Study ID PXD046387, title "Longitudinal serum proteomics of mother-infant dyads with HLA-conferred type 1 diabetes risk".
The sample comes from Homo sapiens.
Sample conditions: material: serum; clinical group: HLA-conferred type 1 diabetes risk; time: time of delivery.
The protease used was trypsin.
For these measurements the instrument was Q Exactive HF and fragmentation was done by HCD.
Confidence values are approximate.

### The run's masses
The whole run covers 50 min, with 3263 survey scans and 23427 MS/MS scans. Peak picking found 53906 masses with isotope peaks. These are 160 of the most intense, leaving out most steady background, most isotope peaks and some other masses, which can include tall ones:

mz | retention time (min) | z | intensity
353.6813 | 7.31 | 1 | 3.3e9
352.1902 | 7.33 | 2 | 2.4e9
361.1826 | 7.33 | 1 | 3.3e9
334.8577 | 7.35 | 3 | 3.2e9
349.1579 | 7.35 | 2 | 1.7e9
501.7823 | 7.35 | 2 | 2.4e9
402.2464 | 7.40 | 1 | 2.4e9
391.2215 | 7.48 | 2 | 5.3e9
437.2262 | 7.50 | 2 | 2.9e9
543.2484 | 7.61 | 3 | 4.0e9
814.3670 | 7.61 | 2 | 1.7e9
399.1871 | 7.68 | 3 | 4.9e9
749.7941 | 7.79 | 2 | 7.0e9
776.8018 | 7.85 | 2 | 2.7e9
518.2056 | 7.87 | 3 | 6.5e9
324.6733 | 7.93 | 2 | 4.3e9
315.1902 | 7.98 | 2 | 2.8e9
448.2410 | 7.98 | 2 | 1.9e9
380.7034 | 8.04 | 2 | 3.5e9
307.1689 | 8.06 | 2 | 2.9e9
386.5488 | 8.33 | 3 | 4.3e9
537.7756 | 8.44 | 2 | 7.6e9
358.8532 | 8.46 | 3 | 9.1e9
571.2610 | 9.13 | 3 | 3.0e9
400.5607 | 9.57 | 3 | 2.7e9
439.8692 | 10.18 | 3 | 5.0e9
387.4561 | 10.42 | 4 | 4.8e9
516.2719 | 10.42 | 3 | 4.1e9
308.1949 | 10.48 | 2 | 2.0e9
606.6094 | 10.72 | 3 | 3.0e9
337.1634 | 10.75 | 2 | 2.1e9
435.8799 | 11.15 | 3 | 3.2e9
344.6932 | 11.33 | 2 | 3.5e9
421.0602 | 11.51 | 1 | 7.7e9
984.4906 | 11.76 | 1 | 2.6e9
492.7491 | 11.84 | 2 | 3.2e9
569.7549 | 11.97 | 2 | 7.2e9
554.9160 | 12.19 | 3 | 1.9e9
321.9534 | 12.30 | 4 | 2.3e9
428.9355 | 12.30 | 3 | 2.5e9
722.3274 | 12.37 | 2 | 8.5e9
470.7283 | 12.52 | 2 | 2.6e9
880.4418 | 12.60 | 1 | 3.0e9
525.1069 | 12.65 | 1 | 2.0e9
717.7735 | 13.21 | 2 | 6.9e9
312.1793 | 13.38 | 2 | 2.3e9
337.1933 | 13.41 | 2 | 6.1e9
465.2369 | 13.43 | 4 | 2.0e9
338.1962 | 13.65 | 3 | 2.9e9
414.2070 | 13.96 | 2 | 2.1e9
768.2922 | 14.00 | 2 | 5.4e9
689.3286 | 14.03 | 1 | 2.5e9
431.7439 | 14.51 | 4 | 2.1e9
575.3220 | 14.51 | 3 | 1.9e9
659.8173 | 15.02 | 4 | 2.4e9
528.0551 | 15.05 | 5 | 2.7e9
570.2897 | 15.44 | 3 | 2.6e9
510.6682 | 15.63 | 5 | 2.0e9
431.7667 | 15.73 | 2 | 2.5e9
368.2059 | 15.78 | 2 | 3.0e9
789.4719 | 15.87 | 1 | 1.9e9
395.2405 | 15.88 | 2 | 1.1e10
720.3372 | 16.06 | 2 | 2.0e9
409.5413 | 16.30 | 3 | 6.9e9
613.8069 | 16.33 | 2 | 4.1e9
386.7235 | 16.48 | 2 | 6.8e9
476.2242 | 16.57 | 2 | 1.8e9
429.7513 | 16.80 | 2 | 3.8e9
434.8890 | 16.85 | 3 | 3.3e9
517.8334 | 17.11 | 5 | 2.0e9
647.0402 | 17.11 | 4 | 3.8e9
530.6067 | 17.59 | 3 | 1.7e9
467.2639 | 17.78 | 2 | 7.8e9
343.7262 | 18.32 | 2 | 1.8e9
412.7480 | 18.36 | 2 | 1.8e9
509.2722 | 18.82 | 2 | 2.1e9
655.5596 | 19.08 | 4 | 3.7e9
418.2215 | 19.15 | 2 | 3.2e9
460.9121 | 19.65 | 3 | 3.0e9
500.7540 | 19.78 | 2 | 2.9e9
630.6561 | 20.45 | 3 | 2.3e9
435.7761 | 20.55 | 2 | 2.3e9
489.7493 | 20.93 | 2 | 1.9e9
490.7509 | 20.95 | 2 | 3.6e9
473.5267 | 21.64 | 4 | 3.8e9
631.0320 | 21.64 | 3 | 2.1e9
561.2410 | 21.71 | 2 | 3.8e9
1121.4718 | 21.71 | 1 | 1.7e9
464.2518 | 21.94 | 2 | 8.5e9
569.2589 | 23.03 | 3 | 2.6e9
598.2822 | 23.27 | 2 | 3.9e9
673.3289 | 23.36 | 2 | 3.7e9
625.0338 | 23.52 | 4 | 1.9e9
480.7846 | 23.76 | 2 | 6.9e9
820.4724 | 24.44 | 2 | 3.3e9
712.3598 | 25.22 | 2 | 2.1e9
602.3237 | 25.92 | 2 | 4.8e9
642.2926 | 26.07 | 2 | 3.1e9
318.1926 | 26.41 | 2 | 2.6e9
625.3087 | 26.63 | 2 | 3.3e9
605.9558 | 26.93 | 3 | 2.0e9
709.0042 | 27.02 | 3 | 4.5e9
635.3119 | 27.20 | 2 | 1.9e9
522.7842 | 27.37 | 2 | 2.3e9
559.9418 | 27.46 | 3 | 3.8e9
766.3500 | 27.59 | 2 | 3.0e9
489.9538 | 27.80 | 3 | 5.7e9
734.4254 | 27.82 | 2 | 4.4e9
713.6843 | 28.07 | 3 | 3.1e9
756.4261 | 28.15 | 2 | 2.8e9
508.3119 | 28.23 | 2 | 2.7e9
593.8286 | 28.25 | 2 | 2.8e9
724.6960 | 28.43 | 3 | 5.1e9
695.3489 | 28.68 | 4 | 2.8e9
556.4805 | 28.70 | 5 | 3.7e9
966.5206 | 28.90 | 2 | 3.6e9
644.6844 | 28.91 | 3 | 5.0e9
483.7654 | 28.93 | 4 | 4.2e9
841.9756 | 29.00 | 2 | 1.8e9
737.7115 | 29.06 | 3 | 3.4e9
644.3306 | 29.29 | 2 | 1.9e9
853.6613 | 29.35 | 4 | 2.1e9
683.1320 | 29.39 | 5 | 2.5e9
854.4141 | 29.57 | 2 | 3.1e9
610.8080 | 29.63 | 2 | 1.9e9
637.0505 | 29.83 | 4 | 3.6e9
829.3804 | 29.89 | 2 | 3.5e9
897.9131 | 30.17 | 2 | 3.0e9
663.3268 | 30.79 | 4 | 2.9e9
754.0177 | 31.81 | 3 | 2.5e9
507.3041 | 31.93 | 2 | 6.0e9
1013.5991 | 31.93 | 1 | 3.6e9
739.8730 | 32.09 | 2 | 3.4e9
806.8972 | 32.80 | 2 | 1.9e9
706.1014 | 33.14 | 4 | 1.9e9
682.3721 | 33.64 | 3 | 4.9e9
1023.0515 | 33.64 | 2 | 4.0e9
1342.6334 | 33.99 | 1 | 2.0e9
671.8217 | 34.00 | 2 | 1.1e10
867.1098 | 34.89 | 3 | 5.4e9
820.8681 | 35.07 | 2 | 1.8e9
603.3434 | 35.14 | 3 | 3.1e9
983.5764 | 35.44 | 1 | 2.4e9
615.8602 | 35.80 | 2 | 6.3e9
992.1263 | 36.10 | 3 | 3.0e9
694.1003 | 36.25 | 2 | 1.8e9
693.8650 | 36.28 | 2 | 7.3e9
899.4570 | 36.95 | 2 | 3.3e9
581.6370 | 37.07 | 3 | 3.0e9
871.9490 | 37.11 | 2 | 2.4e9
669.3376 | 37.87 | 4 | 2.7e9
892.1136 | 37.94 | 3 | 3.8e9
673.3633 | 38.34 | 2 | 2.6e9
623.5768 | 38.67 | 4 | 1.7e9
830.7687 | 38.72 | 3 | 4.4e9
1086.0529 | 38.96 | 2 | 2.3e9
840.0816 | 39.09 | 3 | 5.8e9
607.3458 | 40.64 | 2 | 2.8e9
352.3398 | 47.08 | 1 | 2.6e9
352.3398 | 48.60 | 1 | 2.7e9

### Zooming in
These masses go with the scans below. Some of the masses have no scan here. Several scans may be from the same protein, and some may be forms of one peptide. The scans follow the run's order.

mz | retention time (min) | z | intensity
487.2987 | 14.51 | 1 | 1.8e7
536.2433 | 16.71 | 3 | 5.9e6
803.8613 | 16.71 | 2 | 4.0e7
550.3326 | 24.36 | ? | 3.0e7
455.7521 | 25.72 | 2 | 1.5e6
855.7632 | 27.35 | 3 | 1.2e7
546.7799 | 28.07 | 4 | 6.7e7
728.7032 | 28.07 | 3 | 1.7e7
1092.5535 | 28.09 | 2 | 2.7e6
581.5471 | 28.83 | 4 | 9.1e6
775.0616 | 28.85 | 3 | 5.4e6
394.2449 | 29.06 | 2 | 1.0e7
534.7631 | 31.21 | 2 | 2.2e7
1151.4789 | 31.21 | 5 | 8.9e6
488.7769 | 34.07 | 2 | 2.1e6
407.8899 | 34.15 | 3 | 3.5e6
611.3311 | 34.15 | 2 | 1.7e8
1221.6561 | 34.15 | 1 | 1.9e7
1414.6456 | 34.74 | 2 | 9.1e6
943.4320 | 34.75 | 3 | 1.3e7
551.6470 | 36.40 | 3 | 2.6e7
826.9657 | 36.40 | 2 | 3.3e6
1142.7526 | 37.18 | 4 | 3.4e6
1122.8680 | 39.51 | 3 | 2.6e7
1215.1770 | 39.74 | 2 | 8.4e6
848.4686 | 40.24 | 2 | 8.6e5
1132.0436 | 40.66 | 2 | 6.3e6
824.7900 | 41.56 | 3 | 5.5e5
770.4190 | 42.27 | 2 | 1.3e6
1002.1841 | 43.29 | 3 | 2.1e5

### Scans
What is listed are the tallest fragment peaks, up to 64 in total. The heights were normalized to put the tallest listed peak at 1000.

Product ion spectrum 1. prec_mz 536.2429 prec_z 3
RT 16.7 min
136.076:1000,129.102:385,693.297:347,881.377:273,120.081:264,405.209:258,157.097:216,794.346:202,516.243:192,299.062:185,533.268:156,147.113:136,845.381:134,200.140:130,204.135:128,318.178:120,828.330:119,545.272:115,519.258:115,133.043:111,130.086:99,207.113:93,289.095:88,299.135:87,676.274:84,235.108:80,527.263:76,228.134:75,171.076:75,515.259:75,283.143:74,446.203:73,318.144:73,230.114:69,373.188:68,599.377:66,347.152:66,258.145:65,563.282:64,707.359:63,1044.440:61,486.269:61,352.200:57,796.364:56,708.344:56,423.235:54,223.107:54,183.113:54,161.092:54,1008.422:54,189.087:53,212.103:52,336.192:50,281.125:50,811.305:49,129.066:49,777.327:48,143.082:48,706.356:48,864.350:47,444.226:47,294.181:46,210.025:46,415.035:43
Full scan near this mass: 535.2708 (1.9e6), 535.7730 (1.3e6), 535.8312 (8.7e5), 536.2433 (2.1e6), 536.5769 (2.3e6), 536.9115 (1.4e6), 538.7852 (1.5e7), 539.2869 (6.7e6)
Proposed peptide: VGATSFYSTC(+57.02)QSNGK
Match confidence: almost certain, 99%
Peaks accounted for:
147.113: y1
204.135: y2
318.178: y3
405.209: y4
533.268: y5
693.297: y6
347.152: y6++
794.346: y7
881.377: y8
1044.440: y9
157.097: b2
228.134: b3
563.282: b6
130.086: y1-NH3
515.259: y5-H2O
516.243: y5-NH3
676.274: y6-NH3
777.327: y7-NH3
864.350: y8-NH3
545.272: b6-H2O
129.102: a2
200.140: a3
129.066: internal-GA
161.092: internal-TS-CO
171.076: internal-TS-H2O
189.087: internal-TS
207.113: internal-SF-CO
212.103: internal-GAT-H2O
230.114: internal-GAT
235.108: internal-SF
289.095: internal-C(+57.02)Q
120.081: immonium F
133.043: immonium C(cam)
136.076: immonium Y

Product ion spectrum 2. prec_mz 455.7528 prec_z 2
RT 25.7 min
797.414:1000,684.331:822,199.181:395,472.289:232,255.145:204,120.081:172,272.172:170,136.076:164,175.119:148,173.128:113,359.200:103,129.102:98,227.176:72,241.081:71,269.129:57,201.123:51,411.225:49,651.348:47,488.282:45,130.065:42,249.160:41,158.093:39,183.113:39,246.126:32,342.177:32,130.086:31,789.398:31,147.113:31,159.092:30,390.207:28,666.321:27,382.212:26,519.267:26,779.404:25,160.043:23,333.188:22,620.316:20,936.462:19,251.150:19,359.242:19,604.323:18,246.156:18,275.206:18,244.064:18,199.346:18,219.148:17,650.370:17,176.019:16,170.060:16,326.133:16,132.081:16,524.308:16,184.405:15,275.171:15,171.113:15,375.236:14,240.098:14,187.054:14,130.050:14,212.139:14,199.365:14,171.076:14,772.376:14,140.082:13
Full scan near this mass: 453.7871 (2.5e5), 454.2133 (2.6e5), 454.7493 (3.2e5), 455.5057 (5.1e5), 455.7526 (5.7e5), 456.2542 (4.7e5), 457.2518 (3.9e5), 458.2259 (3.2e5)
Proposed peptide: ILD(-18.01)DLSPR
Match confidence: about even, 45%
Other contenders: ILDD(-18.01)LSPR (about even, 45%)
The fragments leave the site open.
Peaks accounted for, taking the likeliest candidate:
175.119: y1
272.172: y2
359.200: y3
472.289: y4
684.331: y6
797.414: y7
227.176: b2
158.093: y1-NH3
255.145: y2-NH3
342.177: y3-NH3
666.321: y6-H2O
779.404: y7-H2O
390.207: y7-H2O++
199.181: a2
173.128: internal-LS-CO
183.113: internal-LS-H2O
201.123: internal-LS
326.133: internal-LD(-18.01)D

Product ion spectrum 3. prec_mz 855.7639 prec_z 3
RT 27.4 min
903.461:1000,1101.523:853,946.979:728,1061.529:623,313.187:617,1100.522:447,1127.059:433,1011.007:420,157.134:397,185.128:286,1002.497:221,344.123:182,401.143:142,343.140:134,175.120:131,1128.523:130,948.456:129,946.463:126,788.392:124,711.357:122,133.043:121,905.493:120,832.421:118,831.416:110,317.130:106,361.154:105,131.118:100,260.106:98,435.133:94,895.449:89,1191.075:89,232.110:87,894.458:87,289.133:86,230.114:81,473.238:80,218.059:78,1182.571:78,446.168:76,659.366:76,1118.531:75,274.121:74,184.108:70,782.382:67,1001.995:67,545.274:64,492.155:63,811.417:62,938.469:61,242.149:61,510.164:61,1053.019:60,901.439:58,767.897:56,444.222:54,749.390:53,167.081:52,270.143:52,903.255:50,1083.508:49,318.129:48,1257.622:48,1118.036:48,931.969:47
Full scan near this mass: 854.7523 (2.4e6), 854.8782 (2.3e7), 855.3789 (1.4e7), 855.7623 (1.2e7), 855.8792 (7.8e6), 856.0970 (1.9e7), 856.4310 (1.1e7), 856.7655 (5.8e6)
Proposed peptide: AIQMTQSPSSLSASVGDRVTITC(+57.02)R
Match confidence: almost certain, 99%
Peaks accounted for:
175.120: y1
749.390: y6
905.493: y7
711.357: y13++
767.897: y14++
811.417: y15++
903.461: y17++
946.979: y18++
1011.007: y19++
1061.529: y20++
1127.059: y21++
1191.075: y22++
185.128: b2
313.187: b3
444.222: b4
545.274: b5
318.129: y2-NH3
1002.497: y8-H2O
894.458: y17-H2O++
938.469: y18-NH3++
1001.995: y19-H2O++
1053.019: y20-NH3++
1118.036: y21-H2O++
1118.531: y21-NH3++
1182.571: y22-NH3++
157.134: a2
230.114: internal-TQ
232.110: internal-QM-CO
242.149: internal-IQ
260.106: internal-QM
343.140: internal-QMT-H2O
361.154: internal-QMT
133.043: immonium C(cam)

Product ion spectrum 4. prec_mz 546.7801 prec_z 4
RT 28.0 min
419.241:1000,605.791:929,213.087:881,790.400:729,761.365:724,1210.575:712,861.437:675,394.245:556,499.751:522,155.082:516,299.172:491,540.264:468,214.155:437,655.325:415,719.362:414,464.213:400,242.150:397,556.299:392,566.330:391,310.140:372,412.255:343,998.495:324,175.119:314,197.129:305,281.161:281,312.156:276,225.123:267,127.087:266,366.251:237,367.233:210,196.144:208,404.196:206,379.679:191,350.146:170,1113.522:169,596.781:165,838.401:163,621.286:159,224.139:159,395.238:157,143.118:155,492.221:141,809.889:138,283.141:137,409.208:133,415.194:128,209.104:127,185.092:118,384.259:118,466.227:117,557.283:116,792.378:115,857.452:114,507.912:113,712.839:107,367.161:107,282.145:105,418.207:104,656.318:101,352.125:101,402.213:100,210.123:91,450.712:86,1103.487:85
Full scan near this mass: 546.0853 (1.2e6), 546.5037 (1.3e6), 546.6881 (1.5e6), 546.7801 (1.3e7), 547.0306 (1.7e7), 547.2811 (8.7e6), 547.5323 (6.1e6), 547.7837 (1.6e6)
Proposed peptide: QLGLPGPPDVPDHAAYHPFR
Match confidence: almost certain, 99%
Peaks accounted for:
175.119: y1
419.241: y3
210.123: y3++
556.299: y4
719.362: y5
790.400: y6
861.437: y7
998.495: y8
499.751: y8++
1113.522: y9
1210.575: y10
605.791: y10++
404.196: y10+++
655.325: y11++
712.839: y12++
761.365: y13++
507.912: y13+++
809.889: y14++
540.264: y14+++
838.401: y15++
242.150: b2
299.172: b3
412.255: b4
566.330: b6
402.213: y3-NH3
596.781: y10-H2O++
224.139: b2-H2O
225.123: b2-NH3
281.161: b3-H2O
282.145: b3-NH3
394.245: b4-H2O
857.452: b9-H2O
214.155: a2
384.259: a4
127.087: internal-PG-CO
155.082: internal-PG
185.092: internal-PD-CO
197.129: internal-VP
209.104: internal-HA
213.087: internal-PD
310.140: internal-PPD
312.156: internal-PDV
350.146: internal-PDH
367.161: internal-GPPD
409.208: internal-PPDV
464.213: internal-PGPPD
492.221: internal-PDHAA
621.286: internal-PPDVPD

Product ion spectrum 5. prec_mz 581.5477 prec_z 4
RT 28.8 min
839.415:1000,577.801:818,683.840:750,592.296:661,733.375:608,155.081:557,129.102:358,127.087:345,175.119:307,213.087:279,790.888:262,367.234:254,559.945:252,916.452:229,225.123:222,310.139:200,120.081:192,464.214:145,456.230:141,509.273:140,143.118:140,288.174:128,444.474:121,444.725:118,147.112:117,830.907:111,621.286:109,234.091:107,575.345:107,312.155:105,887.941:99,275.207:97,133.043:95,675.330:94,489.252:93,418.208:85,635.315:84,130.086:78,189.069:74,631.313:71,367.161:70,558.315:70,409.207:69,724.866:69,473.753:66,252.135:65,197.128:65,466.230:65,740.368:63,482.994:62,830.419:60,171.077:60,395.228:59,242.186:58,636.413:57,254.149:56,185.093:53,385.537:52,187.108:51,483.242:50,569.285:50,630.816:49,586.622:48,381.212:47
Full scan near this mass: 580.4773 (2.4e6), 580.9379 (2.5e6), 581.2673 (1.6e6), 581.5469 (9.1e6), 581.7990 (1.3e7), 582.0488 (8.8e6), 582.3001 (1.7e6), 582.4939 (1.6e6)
Proposed peptide: (-17.03)-QLGLPGPPDVPDHAAYHPFRR
Match confidence: almost certain, 99%
Peaks accounted for:
175.119: y1
575.345: y4
288.174: y4++
473.753: y7++
509.273: y8++
577.801: y9++
385.537: y9+++
635.315: y10++
683.840: y11++
456.230: y11+++
733.375: y12++
489.252: y12+++
790.888: y13++
839.415: y14++
559.945: y14+++
887.941: y15++
592.296: y15+++
916.452: y16++
225.123: b2
395.228: b4
724.866: b15++
558.315: y4-NH3
569.285: y9-NH3++
675.330: y11-NH3++
830.907: y14-NH3++
197.128: a2
254.149: a3
367.234: a4
127.087: internal-PG-CO
155.081: internal-PG
185.093: internal-PD-CO
213.087: internal-PD
252.135: internal-PGP
310.139: internal-PPD
312.155: internal-PDV
367.161: internal-GPPD
409.207: internal-PPDV
464.214: internal-PGPPD
621.286: internal-PPDVPD
120.081: immonium F

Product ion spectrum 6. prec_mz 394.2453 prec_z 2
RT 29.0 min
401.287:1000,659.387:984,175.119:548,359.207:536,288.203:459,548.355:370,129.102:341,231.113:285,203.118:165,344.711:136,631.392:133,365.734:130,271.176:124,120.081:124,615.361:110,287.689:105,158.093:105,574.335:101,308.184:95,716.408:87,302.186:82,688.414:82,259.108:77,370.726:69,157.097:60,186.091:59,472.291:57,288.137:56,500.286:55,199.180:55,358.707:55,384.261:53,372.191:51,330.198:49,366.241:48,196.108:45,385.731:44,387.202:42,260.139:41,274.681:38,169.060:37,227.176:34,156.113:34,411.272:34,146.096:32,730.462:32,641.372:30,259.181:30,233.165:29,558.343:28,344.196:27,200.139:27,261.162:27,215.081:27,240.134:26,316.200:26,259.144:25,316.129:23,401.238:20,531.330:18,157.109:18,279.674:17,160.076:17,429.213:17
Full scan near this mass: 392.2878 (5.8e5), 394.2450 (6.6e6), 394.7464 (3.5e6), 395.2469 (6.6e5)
Proposed peptide: GVT(-18.01)FLLR
Match confidence: highly likely, 90%
Peaks accounted for:
175.119: y1
288.203: y2
401.287: y3
548.355: y4
274.681: y4++
631.392: y5
316.200: y5++
730.462: y6
365.734: y6++
157.097: b2
240.134: b3
387.202: b4
500.286: b5
157.109: y1-H2O
158.093: y1-NH3
271.176: y2-NH3
384.261: y3-NH3
531.330: y4-NH3
129.102: a2
359.207: a4
472.291: a5
385.731: p-NH3++
199.180: internal-LL-CO
203.118: internal-T(-18.01)F-CO
227.176: internal-LL
231.113: internal-T(-18.01)F
233.165: internal-FL-CO
261.162: internal-FL
344.196: internal-T(-18.01)FL
120.081: immonium F

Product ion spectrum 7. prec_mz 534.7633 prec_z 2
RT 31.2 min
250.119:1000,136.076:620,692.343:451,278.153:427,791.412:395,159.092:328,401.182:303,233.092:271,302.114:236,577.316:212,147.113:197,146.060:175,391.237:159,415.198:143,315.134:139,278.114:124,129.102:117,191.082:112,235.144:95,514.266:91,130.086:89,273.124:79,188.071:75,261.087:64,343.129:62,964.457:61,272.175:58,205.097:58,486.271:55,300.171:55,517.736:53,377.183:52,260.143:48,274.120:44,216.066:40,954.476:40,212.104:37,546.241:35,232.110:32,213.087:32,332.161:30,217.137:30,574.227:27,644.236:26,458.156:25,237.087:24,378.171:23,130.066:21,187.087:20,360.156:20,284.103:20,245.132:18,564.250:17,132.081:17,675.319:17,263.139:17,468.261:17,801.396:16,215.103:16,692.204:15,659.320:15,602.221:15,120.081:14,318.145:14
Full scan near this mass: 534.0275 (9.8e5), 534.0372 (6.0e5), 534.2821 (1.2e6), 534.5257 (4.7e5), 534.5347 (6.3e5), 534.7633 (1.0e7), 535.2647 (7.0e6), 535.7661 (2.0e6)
Proposed peptide: NYVDWIMK
Match confidence: almost certain, 99%
Peaks accounted for:
147.113: y1
278.153: y2
391.237: y3
577.316: y4
692.343: y5
791.412: y6
954.476: y7
278.114: b2
377.183: b3
129.102: y1-H2O
130.086: y1-NH3
260.143: y2-H2O
675.319: y5-NH3
261.087: b2-NH3
360.156: b3-NH3
250.119: a2
215.103: internal-VD
217.137: internal-IM-CO
235.144: internal-YV-CO
245.132: internal-IM
263.139: internal-YV
272.175: internal-WI-CO
274.120: internal-DW-CO
300.171: internal-WI
302.114: internal-DW
401.182: internal-VDW
415.198: internal-DWI
514.266: internal-VDWI
546.241: internal-DWIM
136.076: immonium Y
159.092: immonium W

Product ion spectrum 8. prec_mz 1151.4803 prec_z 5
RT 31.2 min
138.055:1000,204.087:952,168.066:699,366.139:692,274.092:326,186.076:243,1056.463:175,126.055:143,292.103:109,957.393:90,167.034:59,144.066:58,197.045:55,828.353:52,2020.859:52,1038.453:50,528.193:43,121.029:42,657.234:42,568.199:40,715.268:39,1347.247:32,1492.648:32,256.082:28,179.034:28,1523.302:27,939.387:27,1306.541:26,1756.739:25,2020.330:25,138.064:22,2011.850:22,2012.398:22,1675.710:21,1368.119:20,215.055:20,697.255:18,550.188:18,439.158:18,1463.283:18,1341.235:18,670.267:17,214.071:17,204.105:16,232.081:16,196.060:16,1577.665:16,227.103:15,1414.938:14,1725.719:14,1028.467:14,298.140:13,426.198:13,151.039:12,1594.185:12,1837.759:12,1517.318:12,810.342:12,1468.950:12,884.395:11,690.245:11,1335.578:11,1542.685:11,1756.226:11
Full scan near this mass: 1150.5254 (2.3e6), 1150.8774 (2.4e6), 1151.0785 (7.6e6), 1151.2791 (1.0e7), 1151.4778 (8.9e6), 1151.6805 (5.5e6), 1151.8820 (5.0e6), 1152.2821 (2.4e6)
Proposed peptide: EGDHEFLEVPEAQEDVEATFPVHQPGNYSC(+57.02)SYR plus an N-glycan near 1915 Da; its composition is open, taking the precursor as the M+2 isotope peak
Match confidence: highly likely, 90%
Peaks accounted for:
439.158: b4
568.199: b5
715.268: b6
828.353: b7
957.393: b8
1056.463: b9
1725.719: b15
204.105: y3-H2O++
550.188: b5-H2O
697.255: b6-H2O
810.342: b7-H2O
939.387: b8-H2O
1038.453: b9-H2O
1335.578: b12-H2O
1028.467: a9
138.055: oxonium HexNAc fragment
144.066: oxonium HexNAc fragment
168.066: oxonium HexNAc-2H2O
186.076: oxonium HexNAc-H2O
204.087: oxonium HexNAc
366.139: oxonium HexHexNAc
528.193: oxonium Hex2HexNAc
1347.247: Y1+++
1414.938: Y2+++
227.103: internal-PE
298.140: internal-PEA
426.198: internal-PEAQ
670.267: internal-PEAQED

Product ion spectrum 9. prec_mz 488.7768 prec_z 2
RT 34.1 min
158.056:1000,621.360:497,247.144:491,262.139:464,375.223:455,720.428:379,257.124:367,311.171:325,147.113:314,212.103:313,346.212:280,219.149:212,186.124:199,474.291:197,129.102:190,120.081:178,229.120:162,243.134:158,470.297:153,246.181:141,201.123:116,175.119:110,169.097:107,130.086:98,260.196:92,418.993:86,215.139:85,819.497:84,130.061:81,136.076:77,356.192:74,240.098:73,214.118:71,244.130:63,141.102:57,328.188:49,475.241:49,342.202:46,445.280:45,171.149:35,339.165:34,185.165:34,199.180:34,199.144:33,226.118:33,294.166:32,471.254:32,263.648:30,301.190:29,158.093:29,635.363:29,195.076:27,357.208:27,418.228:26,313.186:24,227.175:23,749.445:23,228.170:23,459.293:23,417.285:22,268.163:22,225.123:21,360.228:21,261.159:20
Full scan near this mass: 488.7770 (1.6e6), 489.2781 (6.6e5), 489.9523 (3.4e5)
Proposed peptide: (+43.01)-NVVFVIDK
Match confidence: highly likely, 85%
Peaks accounted for:
147.113: y1
262.139: y2
375.223: y3
474.291: y4
621.360: y5
720.428: y6
819.497: y7
158.056: b1
257.124: b2
356.192: b3
129.102: y1-H2O
130.086: y1-NH3
244.130: y2-H2O
357.208: y3-H2O
240.098: b2-NH3
339.165: b3-NH3
130.061: a1
171.149: internal-VV-CO
199.144: internal-VV
201.123: internal-ID-CO
219.149: internal-VF-CO
229.120: internal-ID
247.144: internal-VF
328.188: internal-VID
346.212: internal-VVF
360.228: internal-FVI
445.280: internal-VVFV
459.293: internal-VFVI
120.081: immonium F

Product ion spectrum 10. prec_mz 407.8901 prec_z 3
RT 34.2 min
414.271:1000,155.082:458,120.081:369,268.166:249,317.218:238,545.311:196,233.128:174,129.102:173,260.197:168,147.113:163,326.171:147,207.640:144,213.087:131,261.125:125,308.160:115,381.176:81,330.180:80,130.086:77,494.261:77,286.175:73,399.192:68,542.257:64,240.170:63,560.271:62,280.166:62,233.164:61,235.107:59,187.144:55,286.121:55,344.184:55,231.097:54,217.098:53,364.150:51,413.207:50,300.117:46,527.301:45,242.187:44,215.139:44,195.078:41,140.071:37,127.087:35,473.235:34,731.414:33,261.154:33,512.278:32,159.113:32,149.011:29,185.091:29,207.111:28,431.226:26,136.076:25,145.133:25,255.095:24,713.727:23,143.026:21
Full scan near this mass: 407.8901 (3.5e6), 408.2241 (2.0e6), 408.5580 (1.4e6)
Proposed peptide: ETLFSVMPGLK
Match confidence: almost certain, 99%
Peaks accounted for:
147.113: y1
260.197: y2
317.218: y3
159.113: y3++
414.271: y4
207.640: y4++
545.311: y5
731.414: y7
231.097: b2
344.184: b3
129.102: y1-H2O
130.086: y1-NH3
242.187: y2-H2O
431.226: y8-NH3++
213.087: b2-H2O
326.171: b3-H2O
473.235: b4-H2O
560.271: b5-H2O
127.087: internal-PG-CO
155.082: internal-PG
187.144: internal-TL-CO
207.111: internal-FS-CO
215.139: internal-TL
217.098: internal-FS-H2O
235.107: internal-FS
268.166: internal-PGL
286.121: internal-MPG
120.081: immonium F

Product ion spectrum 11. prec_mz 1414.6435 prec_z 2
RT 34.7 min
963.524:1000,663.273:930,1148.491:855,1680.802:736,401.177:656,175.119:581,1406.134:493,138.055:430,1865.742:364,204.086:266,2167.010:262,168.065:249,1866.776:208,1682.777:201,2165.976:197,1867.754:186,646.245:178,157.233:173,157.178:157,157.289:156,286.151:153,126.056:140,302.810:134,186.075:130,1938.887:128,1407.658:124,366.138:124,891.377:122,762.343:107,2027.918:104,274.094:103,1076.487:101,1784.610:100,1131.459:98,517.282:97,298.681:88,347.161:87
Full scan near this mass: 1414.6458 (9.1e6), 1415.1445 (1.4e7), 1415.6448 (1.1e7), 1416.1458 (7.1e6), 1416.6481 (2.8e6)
Proposed peptide: REDFDVEAADSAGNC(+57.02)LDSLVFVAGDR
Match confidence: highly likely, 90%
Peaks accounted for:
175.119: y1
347.161: y3
517.282: y5
963.524: y9
1680.802: y16
2165.976: y21
286.151: b2
401.177: b3
663.273: b5
762.343: b6
891.377: b7
1148.491: b10
1865.742: b17
646.245: b5-NH3
1131.459: b10-NH3
1406.134: p-NH3++

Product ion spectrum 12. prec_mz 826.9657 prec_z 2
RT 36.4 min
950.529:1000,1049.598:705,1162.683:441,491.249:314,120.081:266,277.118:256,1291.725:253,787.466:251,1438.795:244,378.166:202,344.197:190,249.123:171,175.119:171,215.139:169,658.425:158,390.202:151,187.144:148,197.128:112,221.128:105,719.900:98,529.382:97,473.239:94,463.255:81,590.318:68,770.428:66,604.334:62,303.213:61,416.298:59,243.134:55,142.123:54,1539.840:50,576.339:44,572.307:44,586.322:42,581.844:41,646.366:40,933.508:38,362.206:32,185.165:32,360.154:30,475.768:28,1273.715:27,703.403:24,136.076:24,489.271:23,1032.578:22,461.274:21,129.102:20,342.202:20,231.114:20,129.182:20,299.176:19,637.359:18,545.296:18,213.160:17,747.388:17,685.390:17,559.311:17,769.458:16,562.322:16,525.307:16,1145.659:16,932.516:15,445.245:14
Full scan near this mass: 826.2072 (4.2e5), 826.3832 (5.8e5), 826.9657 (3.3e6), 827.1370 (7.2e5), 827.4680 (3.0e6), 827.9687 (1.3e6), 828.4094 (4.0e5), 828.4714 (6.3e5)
Proposed peptide: ITFELVYEELLKR
Match confidence: almost certain, 99%
Peaks accounted for:
175.119: y1
303.213: y2
416.298: y3
529.382: y4
658.425: y5
787.466: y6
950.529: y7
475.768: y7++
1049.598: y8
525.307: y8++
1162.683: y9
581.844: y9++
1291.725: y10
646.366: y10++
1438.795: y11
719.900: y11++
1539.840: y12
770.428: y12++
215.139: b2
362.206: b3
491.249: b4
604.334: b5
703.403: b6
769.458: y6-H2O
932.516: y7-H2O
933.508: y7-NH3
1032.578: y8-NH3
1145.659: y9-NH3
1273.715: y10-H2O
637.359: y10-H2O++
197.128: b2-H2O
344.197: b3-H2O
473.239: b4-H2O
586.322: b5-H2O
685.390: b6-H2O
187.144: a2
463.255: a4
576.339: a5
185.165: internal-LV-CO
213.160: internal-LV
221.128: internal-TF-CO
231.114: internal-TF-H2O
243.134: internal-EL
249.123: internal-TF
277.118: internal-FE
342.202: internal-ELV
360.154: internal-TFE-H2O
378.166: internal-TFE
390.202: internal-FEL
489.271: internal-FELV
120.081: immonium F
136.076: immonium Y

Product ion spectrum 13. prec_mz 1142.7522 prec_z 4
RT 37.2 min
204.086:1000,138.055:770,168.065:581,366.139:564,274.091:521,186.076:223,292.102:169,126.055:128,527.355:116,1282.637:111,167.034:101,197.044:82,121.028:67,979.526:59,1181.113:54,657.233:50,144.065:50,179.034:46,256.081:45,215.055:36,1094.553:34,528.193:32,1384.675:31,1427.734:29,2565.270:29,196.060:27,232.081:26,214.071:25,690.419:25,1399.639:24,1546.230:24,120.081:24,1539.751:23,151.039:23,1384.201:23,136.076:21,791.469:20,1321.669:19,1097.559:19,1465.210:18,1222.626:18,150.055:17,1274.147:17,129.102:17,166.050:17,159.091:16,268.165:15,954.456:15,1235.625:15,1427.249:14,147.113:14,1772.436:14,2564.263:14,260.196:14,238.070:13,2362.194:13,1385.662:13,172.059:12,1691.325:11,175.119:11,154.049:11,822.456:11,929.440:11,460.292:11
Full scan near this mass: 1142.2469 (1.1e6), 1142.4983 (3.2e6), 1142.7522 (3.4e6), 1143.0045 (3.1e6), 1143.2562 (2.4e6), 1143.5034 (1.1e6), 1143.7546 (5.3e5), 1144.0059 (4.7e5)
Proposed peptide: unknown

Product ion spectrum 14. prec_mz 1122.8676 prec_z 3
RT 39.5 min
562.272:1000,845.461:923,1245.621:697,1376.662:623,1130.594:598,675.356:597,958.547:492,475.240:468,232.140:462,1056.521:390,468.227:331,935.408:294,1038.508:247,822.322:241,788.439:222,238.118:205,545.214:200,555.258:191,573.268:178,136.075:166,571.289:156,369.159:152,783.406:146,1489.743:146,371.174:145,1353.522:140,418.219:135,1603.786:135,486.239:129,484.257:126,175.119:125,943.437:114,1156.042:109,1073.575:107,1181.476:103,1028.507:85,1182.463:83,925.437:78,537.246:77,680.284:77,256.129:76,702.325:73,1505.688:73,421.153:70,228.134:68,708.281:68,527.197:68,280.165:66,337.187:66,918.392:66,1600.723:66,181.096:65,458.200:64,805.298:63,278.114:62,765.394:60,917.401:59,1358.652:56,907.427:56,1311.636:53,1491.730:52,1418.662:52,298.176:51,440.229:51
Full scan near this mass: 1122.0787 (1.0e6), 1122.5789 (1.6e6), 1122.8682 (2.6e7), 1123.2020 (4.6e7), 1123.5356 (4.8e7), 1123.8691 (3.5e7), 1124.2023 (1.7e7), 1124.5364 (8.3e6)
Proposed peptide: MGPTVSPIC(+57.02)LPGTSSDYNLMDGDLGLISGWGR
Match confidence: almost certain, 99%
Peaks accounted for:
175.119: y1
232.140: y2
418.219: y3
475.240: y4
562.272: y5
675.356: y6
788.439: y7
845.461: y8
958.547: y9
1073.575: y10
1130.594: y11
1245.621: y12
1376.662: y13
1489.743: y14
1603.786: y15
1156.042: y22++
486.239: b5
573.268: b6
783.406: b8
943.437: b9
1056.521: b10
1311.636: b13
1600.723: b16
1358.652: y13-H2O
369.159: b4-H2O
468.227: b5-H2O
555.258: b6-H2O
765.394: b8-H2O
1038.508: b10-H2O
228.134: internal-NL
238.118: internal-GPT-H2O
256.129: internal-GPT
278.114: internal-YN
280.165: internal-PTV-H2O
298.176: internal-PTV
371.174: internal-PIC(+57.02)
484.257: internal-PIC(+57.02)L
136.075: immonium Y

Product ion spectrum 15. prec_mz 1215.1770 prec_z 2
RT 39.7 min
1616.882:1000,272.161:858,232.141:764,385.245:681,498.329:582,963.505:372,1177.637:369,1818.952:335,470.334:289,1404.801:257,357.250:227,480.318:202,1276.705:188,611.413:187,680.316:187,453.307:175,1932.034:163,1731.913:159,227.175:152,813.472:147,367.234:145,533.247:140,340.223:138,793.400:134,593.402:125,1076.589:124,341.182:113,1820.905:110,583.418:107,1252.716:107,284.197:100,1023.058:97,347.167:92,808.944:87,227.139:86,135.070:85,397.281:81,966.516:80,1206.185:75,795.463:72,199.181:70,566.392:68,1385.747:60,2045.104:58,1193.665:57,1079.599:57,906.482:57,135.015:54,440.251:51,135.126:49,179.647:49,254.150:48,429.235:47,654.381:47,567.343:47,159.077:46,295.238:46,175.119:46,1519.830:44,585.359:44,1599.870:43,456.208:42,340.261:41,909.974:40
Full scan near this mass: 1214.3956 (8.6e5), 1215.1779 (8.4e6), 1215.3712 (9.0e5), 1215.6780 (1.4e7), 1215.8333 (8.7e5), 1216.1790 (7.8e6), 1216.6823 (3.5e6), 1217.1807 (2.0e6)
Proposed peptide: TGLLLLSDPDKVTIGLLFWDGR
Match confidence: almost certain, 99%
Peaks accounted for:
175.119: y1
232.141: y2
347.167: y3
533.247: y4
680.316: y5
793.400: y6
906.482: y7
963.505: y8
1076.589: y9
1177.637: y10
1276.705: y11
1404.801: y12
1519.830: y13
1616.882: y14
808.944: y14++
1731.913: y15
1818.952: y16
909.974: y16++
1932.034: y17
966.516: y17++
2045.104: y18
1023.058: y18++
1079.599: y19++
159.077: b2
272.161: b3
385.245: b4
498.329: b5
611.413: b6
813.472: b8
1252.716: b12
254.150: b3-H2O
367.234: b4-H2O
480.318: b5-H2O
593.402: b6-H2O
795.463: b8-H2O
357.250: a4
470.334: a5
583.418: a6
199.181: internal-LL-CO
227.175: internal-LL
284.197: internal-GLL
340.261: internal-LLL
341.182: internal-PDK
397.281: internal-GLLL
429.235: internal-LLSD
440.251: internal-PDKV
456.208: internal-DPDK
654.381: internal-PDKVTI

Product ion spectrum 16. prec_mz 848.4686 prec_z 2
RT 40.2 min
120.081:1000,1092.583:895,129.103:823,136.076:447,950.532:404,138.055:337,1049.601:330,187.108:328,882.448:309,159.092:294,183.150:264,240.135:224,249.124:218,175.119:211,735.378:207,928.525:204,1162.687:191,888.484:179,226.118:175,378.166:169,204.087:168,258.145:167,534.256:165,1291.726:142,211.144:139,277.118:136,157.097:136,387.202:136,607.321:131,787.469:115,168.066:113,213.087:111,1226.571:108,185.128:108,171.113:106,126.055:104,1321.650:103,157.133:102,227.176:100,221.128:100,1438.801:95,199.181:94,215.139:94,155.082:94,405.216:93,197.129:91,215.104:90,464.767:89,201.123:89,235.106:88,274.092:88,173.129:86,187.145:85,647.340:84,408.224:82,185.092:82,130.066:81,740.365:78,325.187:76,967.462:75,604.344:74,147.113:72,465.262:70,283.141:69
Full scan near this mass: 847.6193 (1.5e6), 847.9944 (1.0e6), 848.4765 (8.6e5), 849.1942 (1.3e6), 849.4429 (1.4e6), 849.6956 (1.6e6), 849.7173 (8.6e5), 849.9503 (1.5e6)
Against scan 12, the neutral mass is about 43.01 Da heavier. Shared peaks include that scan's y1, y6, y7, y8, y9, y10 and y11. Shifted by that mass: scan 12's b2 to 258.145, b3 to 405.216, b4 to 534.256, b5 to 647.340.
Proposed peptide: (+43.01)-ITFELVYEELLKR
Match confidence: highly likely, 85%
Peaks accounted for:
175.119: y1
787.469: y6
950.532: y7
1049.601: y8
1162.687: y9
1291.726: y10
1438.801: y11
157.097: b1
258.145: b2
405.216: b3
534.256: b4
647.340: b5
240.135: b2-H2O
387.202: b3-H2O
129.103: a1
199.181: internal-LL-CO
221.128: internal-TF-CO
227.176: internal-LL
249.124: internal-TF
277.118: internal-FE
378.166: internal-TFE
120.081: immonium F
136.076: immonium Y

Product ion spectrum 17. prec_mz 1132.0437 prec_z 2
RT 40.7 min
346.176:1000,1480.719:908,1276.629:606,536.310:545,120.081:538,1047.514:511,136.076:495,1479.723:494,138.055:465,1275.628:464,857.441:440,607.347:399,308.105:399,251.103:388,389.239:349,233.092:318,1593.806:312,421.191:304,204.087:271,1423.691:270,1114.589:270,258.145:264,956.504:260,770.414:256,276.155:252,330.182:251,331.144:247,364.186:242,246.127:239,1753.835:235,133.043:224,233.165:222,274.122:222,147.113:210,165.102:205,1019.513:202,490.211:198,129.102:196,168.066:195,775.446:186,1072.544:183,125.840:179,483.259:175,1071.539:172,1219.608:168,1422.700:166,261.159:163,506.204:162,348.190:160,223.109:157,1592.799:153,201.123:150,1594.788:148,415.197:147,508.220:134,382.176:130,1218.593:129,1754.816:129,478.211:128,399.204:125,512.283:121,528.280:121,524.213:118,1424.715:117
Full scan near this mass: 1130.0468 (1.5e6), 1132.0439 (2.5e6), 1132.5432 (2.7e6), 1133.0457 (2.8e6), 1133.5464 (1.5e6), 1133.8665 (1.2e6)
Proposed peptide: YSLFC(+57.02)LGFGFDVSYAFLEK
Match confidence: almost certain, 99%
Peaks accounted for:
147.113: y1
276.155: y2
389.239: y3
536.310: y4
607.347: y5
770.414: y6
857.441: y7
956.504: y8
1071.539: y9
1218.593: y10
1275.628: y11
1422.700: y12
1479.723: y13
1592.799: y14
251.103: b2
364.186: b3
129.102: y1-H2O
258.145: y2-H2O
233.092: b2-H2O
346.176: b3-H2O
223.109: a2
201.123: internal-SL
233.165: internal-LF-CO
246.127: internal-C(+57.02)L-CO
261.159: internal-LF
274.122: internal-C(+57.02)L
308.105: internal-FC(+57.02)
330.182: internal-SLF-H2O
331.144: internal-C(+57.02)LG
348.190: internal-SLF
382.176: internal-YAF
421.191: internal-LFC(+57.02)
478.211: internal-FC(+57.02)LG
508.220: internal-SLFC(+57.02)
120.081: immonium F
133.043: immonium C(cam)
136.076: immonium Y
1072.544: y9 iso1
1276.629: y11 iso1
1423.691: y12 iso1

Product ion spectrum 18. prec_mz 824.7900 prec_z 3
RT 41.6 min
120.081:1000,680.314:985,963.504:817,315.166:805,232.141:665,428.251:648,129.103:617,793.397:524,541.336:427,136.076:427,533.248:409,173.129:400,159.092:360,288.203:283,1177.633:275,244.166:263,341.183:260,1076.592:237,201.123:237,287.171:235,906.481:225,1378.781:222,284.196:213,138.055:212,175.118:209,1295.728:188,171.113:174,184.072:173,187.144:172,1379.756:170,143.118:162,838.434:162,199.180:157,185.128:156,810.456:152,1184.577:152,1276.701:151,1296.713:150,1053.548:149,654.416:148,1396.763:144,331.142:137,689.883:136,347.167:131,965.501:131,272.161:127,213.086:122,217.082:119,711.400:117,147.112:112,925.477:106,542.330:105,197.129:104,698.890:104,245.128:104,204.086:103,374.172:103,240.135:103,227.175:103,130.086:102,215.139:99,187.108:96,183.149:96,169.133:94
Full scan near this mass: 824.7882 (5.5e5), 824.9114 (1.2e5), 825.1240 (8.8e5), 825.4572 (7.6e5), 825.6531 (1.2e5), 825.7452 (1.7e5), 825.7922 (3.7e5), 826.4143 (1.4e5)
Against scan 15, the neutral mass is about 43.01 Da heavier. Shared peaks include scan 15's y4, y5, y6, y7, y8, y9, y10 and y11. Shifted by that mass: scan 15's b3 to 315.166, b4 to 428.251, b5 to 541.336, b6 to 654.416, b12 to 1295.728.
Proposed peptide: (+43.01)-TGLLLLSDPDKVTIGLLFWDGR
Match confidence: highly likely, 90%
Peaks accounted for:
175.118: y1
232.141: y2
347.167: y3
533.248: y4
680.314: y5
793.397: y6
906.481: y7
963.504: y8
1076.592: y9
1177.633: y10
1276.701: y11
315.166: b3
428.251: b4
541.336: b5
654.416: b6
1295.728: b12
1396.763: b13
698.890: b13++
184.072: b2-H2O
1379.756: b13-NH3
689.883: b13-H2O++
287.171: a3
143.118: internal-GL-CO
171.113: internal-GL
173.129: internal-LS-CO
187.144: internal-TI-CO
197.129: internal-TI-H2O
199.180: internal-LL-CO
201.123: internal-LS
213.086: internal-DP
215.139: internal-TI
227.175: internal-LL
272.161: internal-TIG
284.196: internal-GLL
341.183: internal-PDK
120.081: immonium F
159.092: immonium W

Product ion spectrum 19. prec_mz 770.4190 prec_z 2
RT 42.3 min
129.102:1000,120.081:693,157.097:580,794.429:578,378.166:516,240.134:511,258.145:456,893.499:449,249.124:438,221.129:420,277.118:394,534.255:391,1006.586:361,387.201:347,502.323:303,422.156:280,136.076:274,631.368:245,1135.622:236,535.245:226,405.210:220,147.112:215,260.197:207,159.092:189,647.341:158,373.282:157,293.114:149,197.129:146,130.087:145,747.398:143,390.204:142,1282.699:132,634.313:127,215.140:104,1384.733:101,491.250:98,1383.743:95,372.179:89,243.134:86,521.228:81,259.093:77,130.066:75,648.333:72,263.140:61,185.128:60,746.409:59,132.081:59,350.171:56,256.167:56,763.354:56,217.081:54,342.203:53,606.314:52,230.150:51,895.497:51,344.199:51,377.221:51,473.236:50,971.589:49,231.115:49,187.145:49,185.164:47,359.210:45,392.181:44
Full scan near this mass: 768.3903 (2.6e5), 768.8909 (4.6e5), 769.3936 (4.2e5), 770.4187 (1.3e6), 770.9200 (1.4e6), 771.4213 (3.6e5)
Against scan 16, this peptide measures about 156.10 Da lighter. The peaks in common include scan 16's b1, b2, b3, b4 and b5. Shifted by that mass: scan 16's y6 to 631.368 (y5 here), y7 to 794.429 (y6 here), y8 to 893.499 (y7 here), y9 to 1006.586 (y8 here), y10 to 1135.622 (y9 here).
Proposed peptide: (+43.01)-ITFELVYEELLK
Match confidence: highly likely, 90%
Peaks accounted for:
147.112: y1
260.197: y2
373.282: y3
502.323: y4
631.368: y5
794.429: y6
893.499: y7
1006.586: y8
1135.622: y9
1282.699: y10
1383.743: y11
157.097: b1
258.145: b2
405.210: b3
534.255: b4
647.341: b5
746.409: b6
130.087: y1-NH3
240.134: b2-H2O
387.201: b3-H2O
129.102: a1
230.150: a2
377.221: a3
215.140: internal-EL-CO
221.129: internal-TF-CO
231.115: internal-TF-H2O
243.134: internal-EL
249.124: internal-TF
259.093: internal-EE
263.140: internal-VY
277.118: internal-FE
293.114: internal-YE
342.203: internal-ELV
372.179: internal-EEL
378.166: internal-TFE
390.204: internal-FEL
392.181: internal-VYE
422.156: internal-YEE
491.250: internal-TFEL
521.228: internal-VYEE
120.081: immonium F
136.076: immonium Y

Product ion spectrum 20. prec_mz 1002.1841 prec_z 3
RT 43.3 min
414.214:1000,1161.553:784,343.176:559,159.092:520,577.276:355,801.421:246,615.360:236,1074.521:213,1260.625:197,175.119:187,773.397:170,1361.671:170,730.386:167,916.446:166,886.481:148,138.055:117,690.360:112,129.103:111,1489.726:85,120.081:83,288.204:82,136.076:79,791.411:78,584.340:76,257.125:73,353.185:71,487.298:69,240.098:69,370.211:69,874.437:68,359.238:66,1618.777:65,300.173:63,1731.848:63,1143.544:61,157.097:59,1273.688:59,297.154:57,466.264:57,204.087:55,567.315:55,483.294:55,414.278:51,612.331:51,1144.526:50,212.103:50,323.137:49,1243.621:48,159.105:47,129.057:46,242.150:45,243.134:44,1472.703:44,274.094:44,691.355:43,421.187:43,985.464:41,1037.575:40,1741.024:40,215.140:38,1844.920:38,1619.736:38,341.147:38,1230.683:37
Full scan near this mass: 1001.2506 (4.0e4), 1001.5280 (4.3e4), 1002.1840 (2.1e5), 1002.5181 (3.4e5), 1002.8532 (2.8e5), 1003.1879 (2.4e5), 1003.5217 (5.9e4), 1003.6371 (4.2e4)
Proposed peptide: (+43.01)-LWAYLTIQQLLEQTVSASDADQQALR
Match confidence: highly likely, 90%
Peaks accounted for:
175.119: y1
288.204: y2
359.238: y3
487.298: y4
615.360: y5
730.386: y6
801.421: y7
916.446: y8
1074.521: y10
1161.553: y11
1260.625: y12
1361.671: y13
1489.726: y14
1618.777: y15
1731.848: y16
1844.920: y17
157.097: b1
343.176: b2
414.214: b3
577.276: b4
690.360: b5
791.411: b6
1273.688: b10
985.464: y9-H2O
1143.544: y11-H2O
1144.526: y11-NH3
1472.703: y14-NH3
773.397: b6-H2O
886.481: b7-H2O
129.103: a1
215.140: internal-LT
242.150: internal-IQ
243.134: internal-LE
257.125: internal-QQ
370.211: internal-IQQ
421.187: internal-WAY
483.294: internal-IQQL
136.076: immonium Y
159.092: immonium W

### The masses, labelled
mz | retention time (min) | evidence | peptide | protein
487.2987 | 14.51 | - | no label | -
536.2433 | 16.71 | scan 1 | VGATSFYSTC(+57.02)QSNGK | C1S
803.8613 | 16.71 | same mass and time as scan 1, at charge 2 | VGATSFYSTC(+57.02)QSNGK | C1S
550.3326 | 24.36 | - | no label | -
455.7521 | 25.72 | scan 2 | ILD(-18.01)DLSPR (site uncertain) | ITIH4
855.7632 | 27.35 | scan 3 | AIQMTQSPSSLSASVGDRVTITC(+57.02)R | IGKV1-6
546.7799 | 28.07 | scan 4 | QLGLPGPPDVPDHAAYHPFR | ITIH4
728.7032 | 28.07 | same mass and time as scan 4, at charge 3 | QLGLPGPPDVPDHAAYHPFR | ITIH4
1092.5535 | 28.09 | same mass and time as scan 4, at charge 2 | QLGLPGPPDVPDHAAYHPFR | ITIH4
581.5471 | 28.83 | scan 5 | (-17.03)-QLGLPGPPDVPDHAAYHPFRR | ITIH4
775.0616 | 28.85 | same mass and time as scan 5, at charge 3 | (-17.03)-QLGLPGPPDVPDHAAYHPFRR | ITIH4
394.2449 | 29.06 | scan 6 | GVT(-18.01)FLLR | A1BG
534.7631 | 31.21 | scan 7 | NYVDWIMK | C1S
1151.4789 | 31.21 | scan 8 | EGDHEFLEVPEAQEDVEATFPVHQPGNYSC(+57.02)SYR with an N-glycan of about 1915 Da, composition not settled, taking the precursor as the M+2 isotope peak | A1BG
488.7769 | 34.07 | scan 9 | (+43.01)-NVVFVIDK | ITIH4
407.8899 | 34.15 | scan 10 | ETLFSVMPGLK | ITIH4
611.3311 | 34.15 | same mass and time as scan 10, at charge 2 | ETLFSVMPGLK | ITIH4
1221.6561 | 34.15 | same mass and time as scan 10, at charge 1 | ETLFSVMPGLK | ITIH4
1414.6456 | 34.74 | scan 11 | REDFDVEAADSAGNC(+57.02)LDSLVFVAGDR | C1S
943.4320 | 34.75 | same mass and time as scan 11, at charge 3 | REDFDVEAADSAGNC(+57.02)LDSLVFVAGDR | C1S
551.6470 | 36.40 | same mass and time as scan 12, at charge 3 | ITFELVYEELLKR | ITIH4
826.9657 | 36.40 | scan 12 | ITFELVYEELLKR | ITIH4
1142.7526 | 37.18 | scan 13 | no label | -
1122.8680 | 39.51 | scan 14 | MGPTVSPIC(+57.02)LPGTSSDYNLMDGDLGLISGWGR | C1S
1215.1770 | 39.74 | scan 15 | TGLLLLSDPDKVTIGLLFWDGR | ITIH4
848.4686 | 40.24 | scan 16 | (+43.01)-ITFELVYEELLKR | ITIH4
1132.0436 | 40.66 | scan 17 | YSLFC(+57.02)LGFGFDVSYAFLEK | ITIH4
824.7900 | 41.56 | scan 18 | (+43.01)-TGLLLLSDPDKVTIGLLFWDGR | ITIH4
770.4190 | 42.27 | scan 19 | (+43.01)-ITFELVYEELLK | ITIH4
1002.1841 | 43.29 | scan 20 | (+43.01)-LWAYLTIQQLLEQTVSASDADQQALR | ITIH4

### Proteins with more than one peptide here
- Scans 1, 7, 11 and 14: 4 peptides of Complement C1s subcomponent (C1S, P09871). These scans cover residues 220-245, 332-346, 541-572 and 670-677 of its 688 residues.
- Scans 2, 4, 5, 9, 10, 12, 15, 16, 17, 18, 19 and 20: 10 peptides of Inter-alpha-trypsin inhibitor heavy chain H4 (ITIH4, Q14624). These scans cover residues 140-152, 274-281, 300-307, 410-428, 547-572, 669-689, 816-826 and 832-853 of its 930 residues.
- Scans 6 and 8: 2 peptides of Alpha-1B-glycoprotein (A1BG, P04217). These scans cover residues 145-151 and 153-185 of its 495 residues.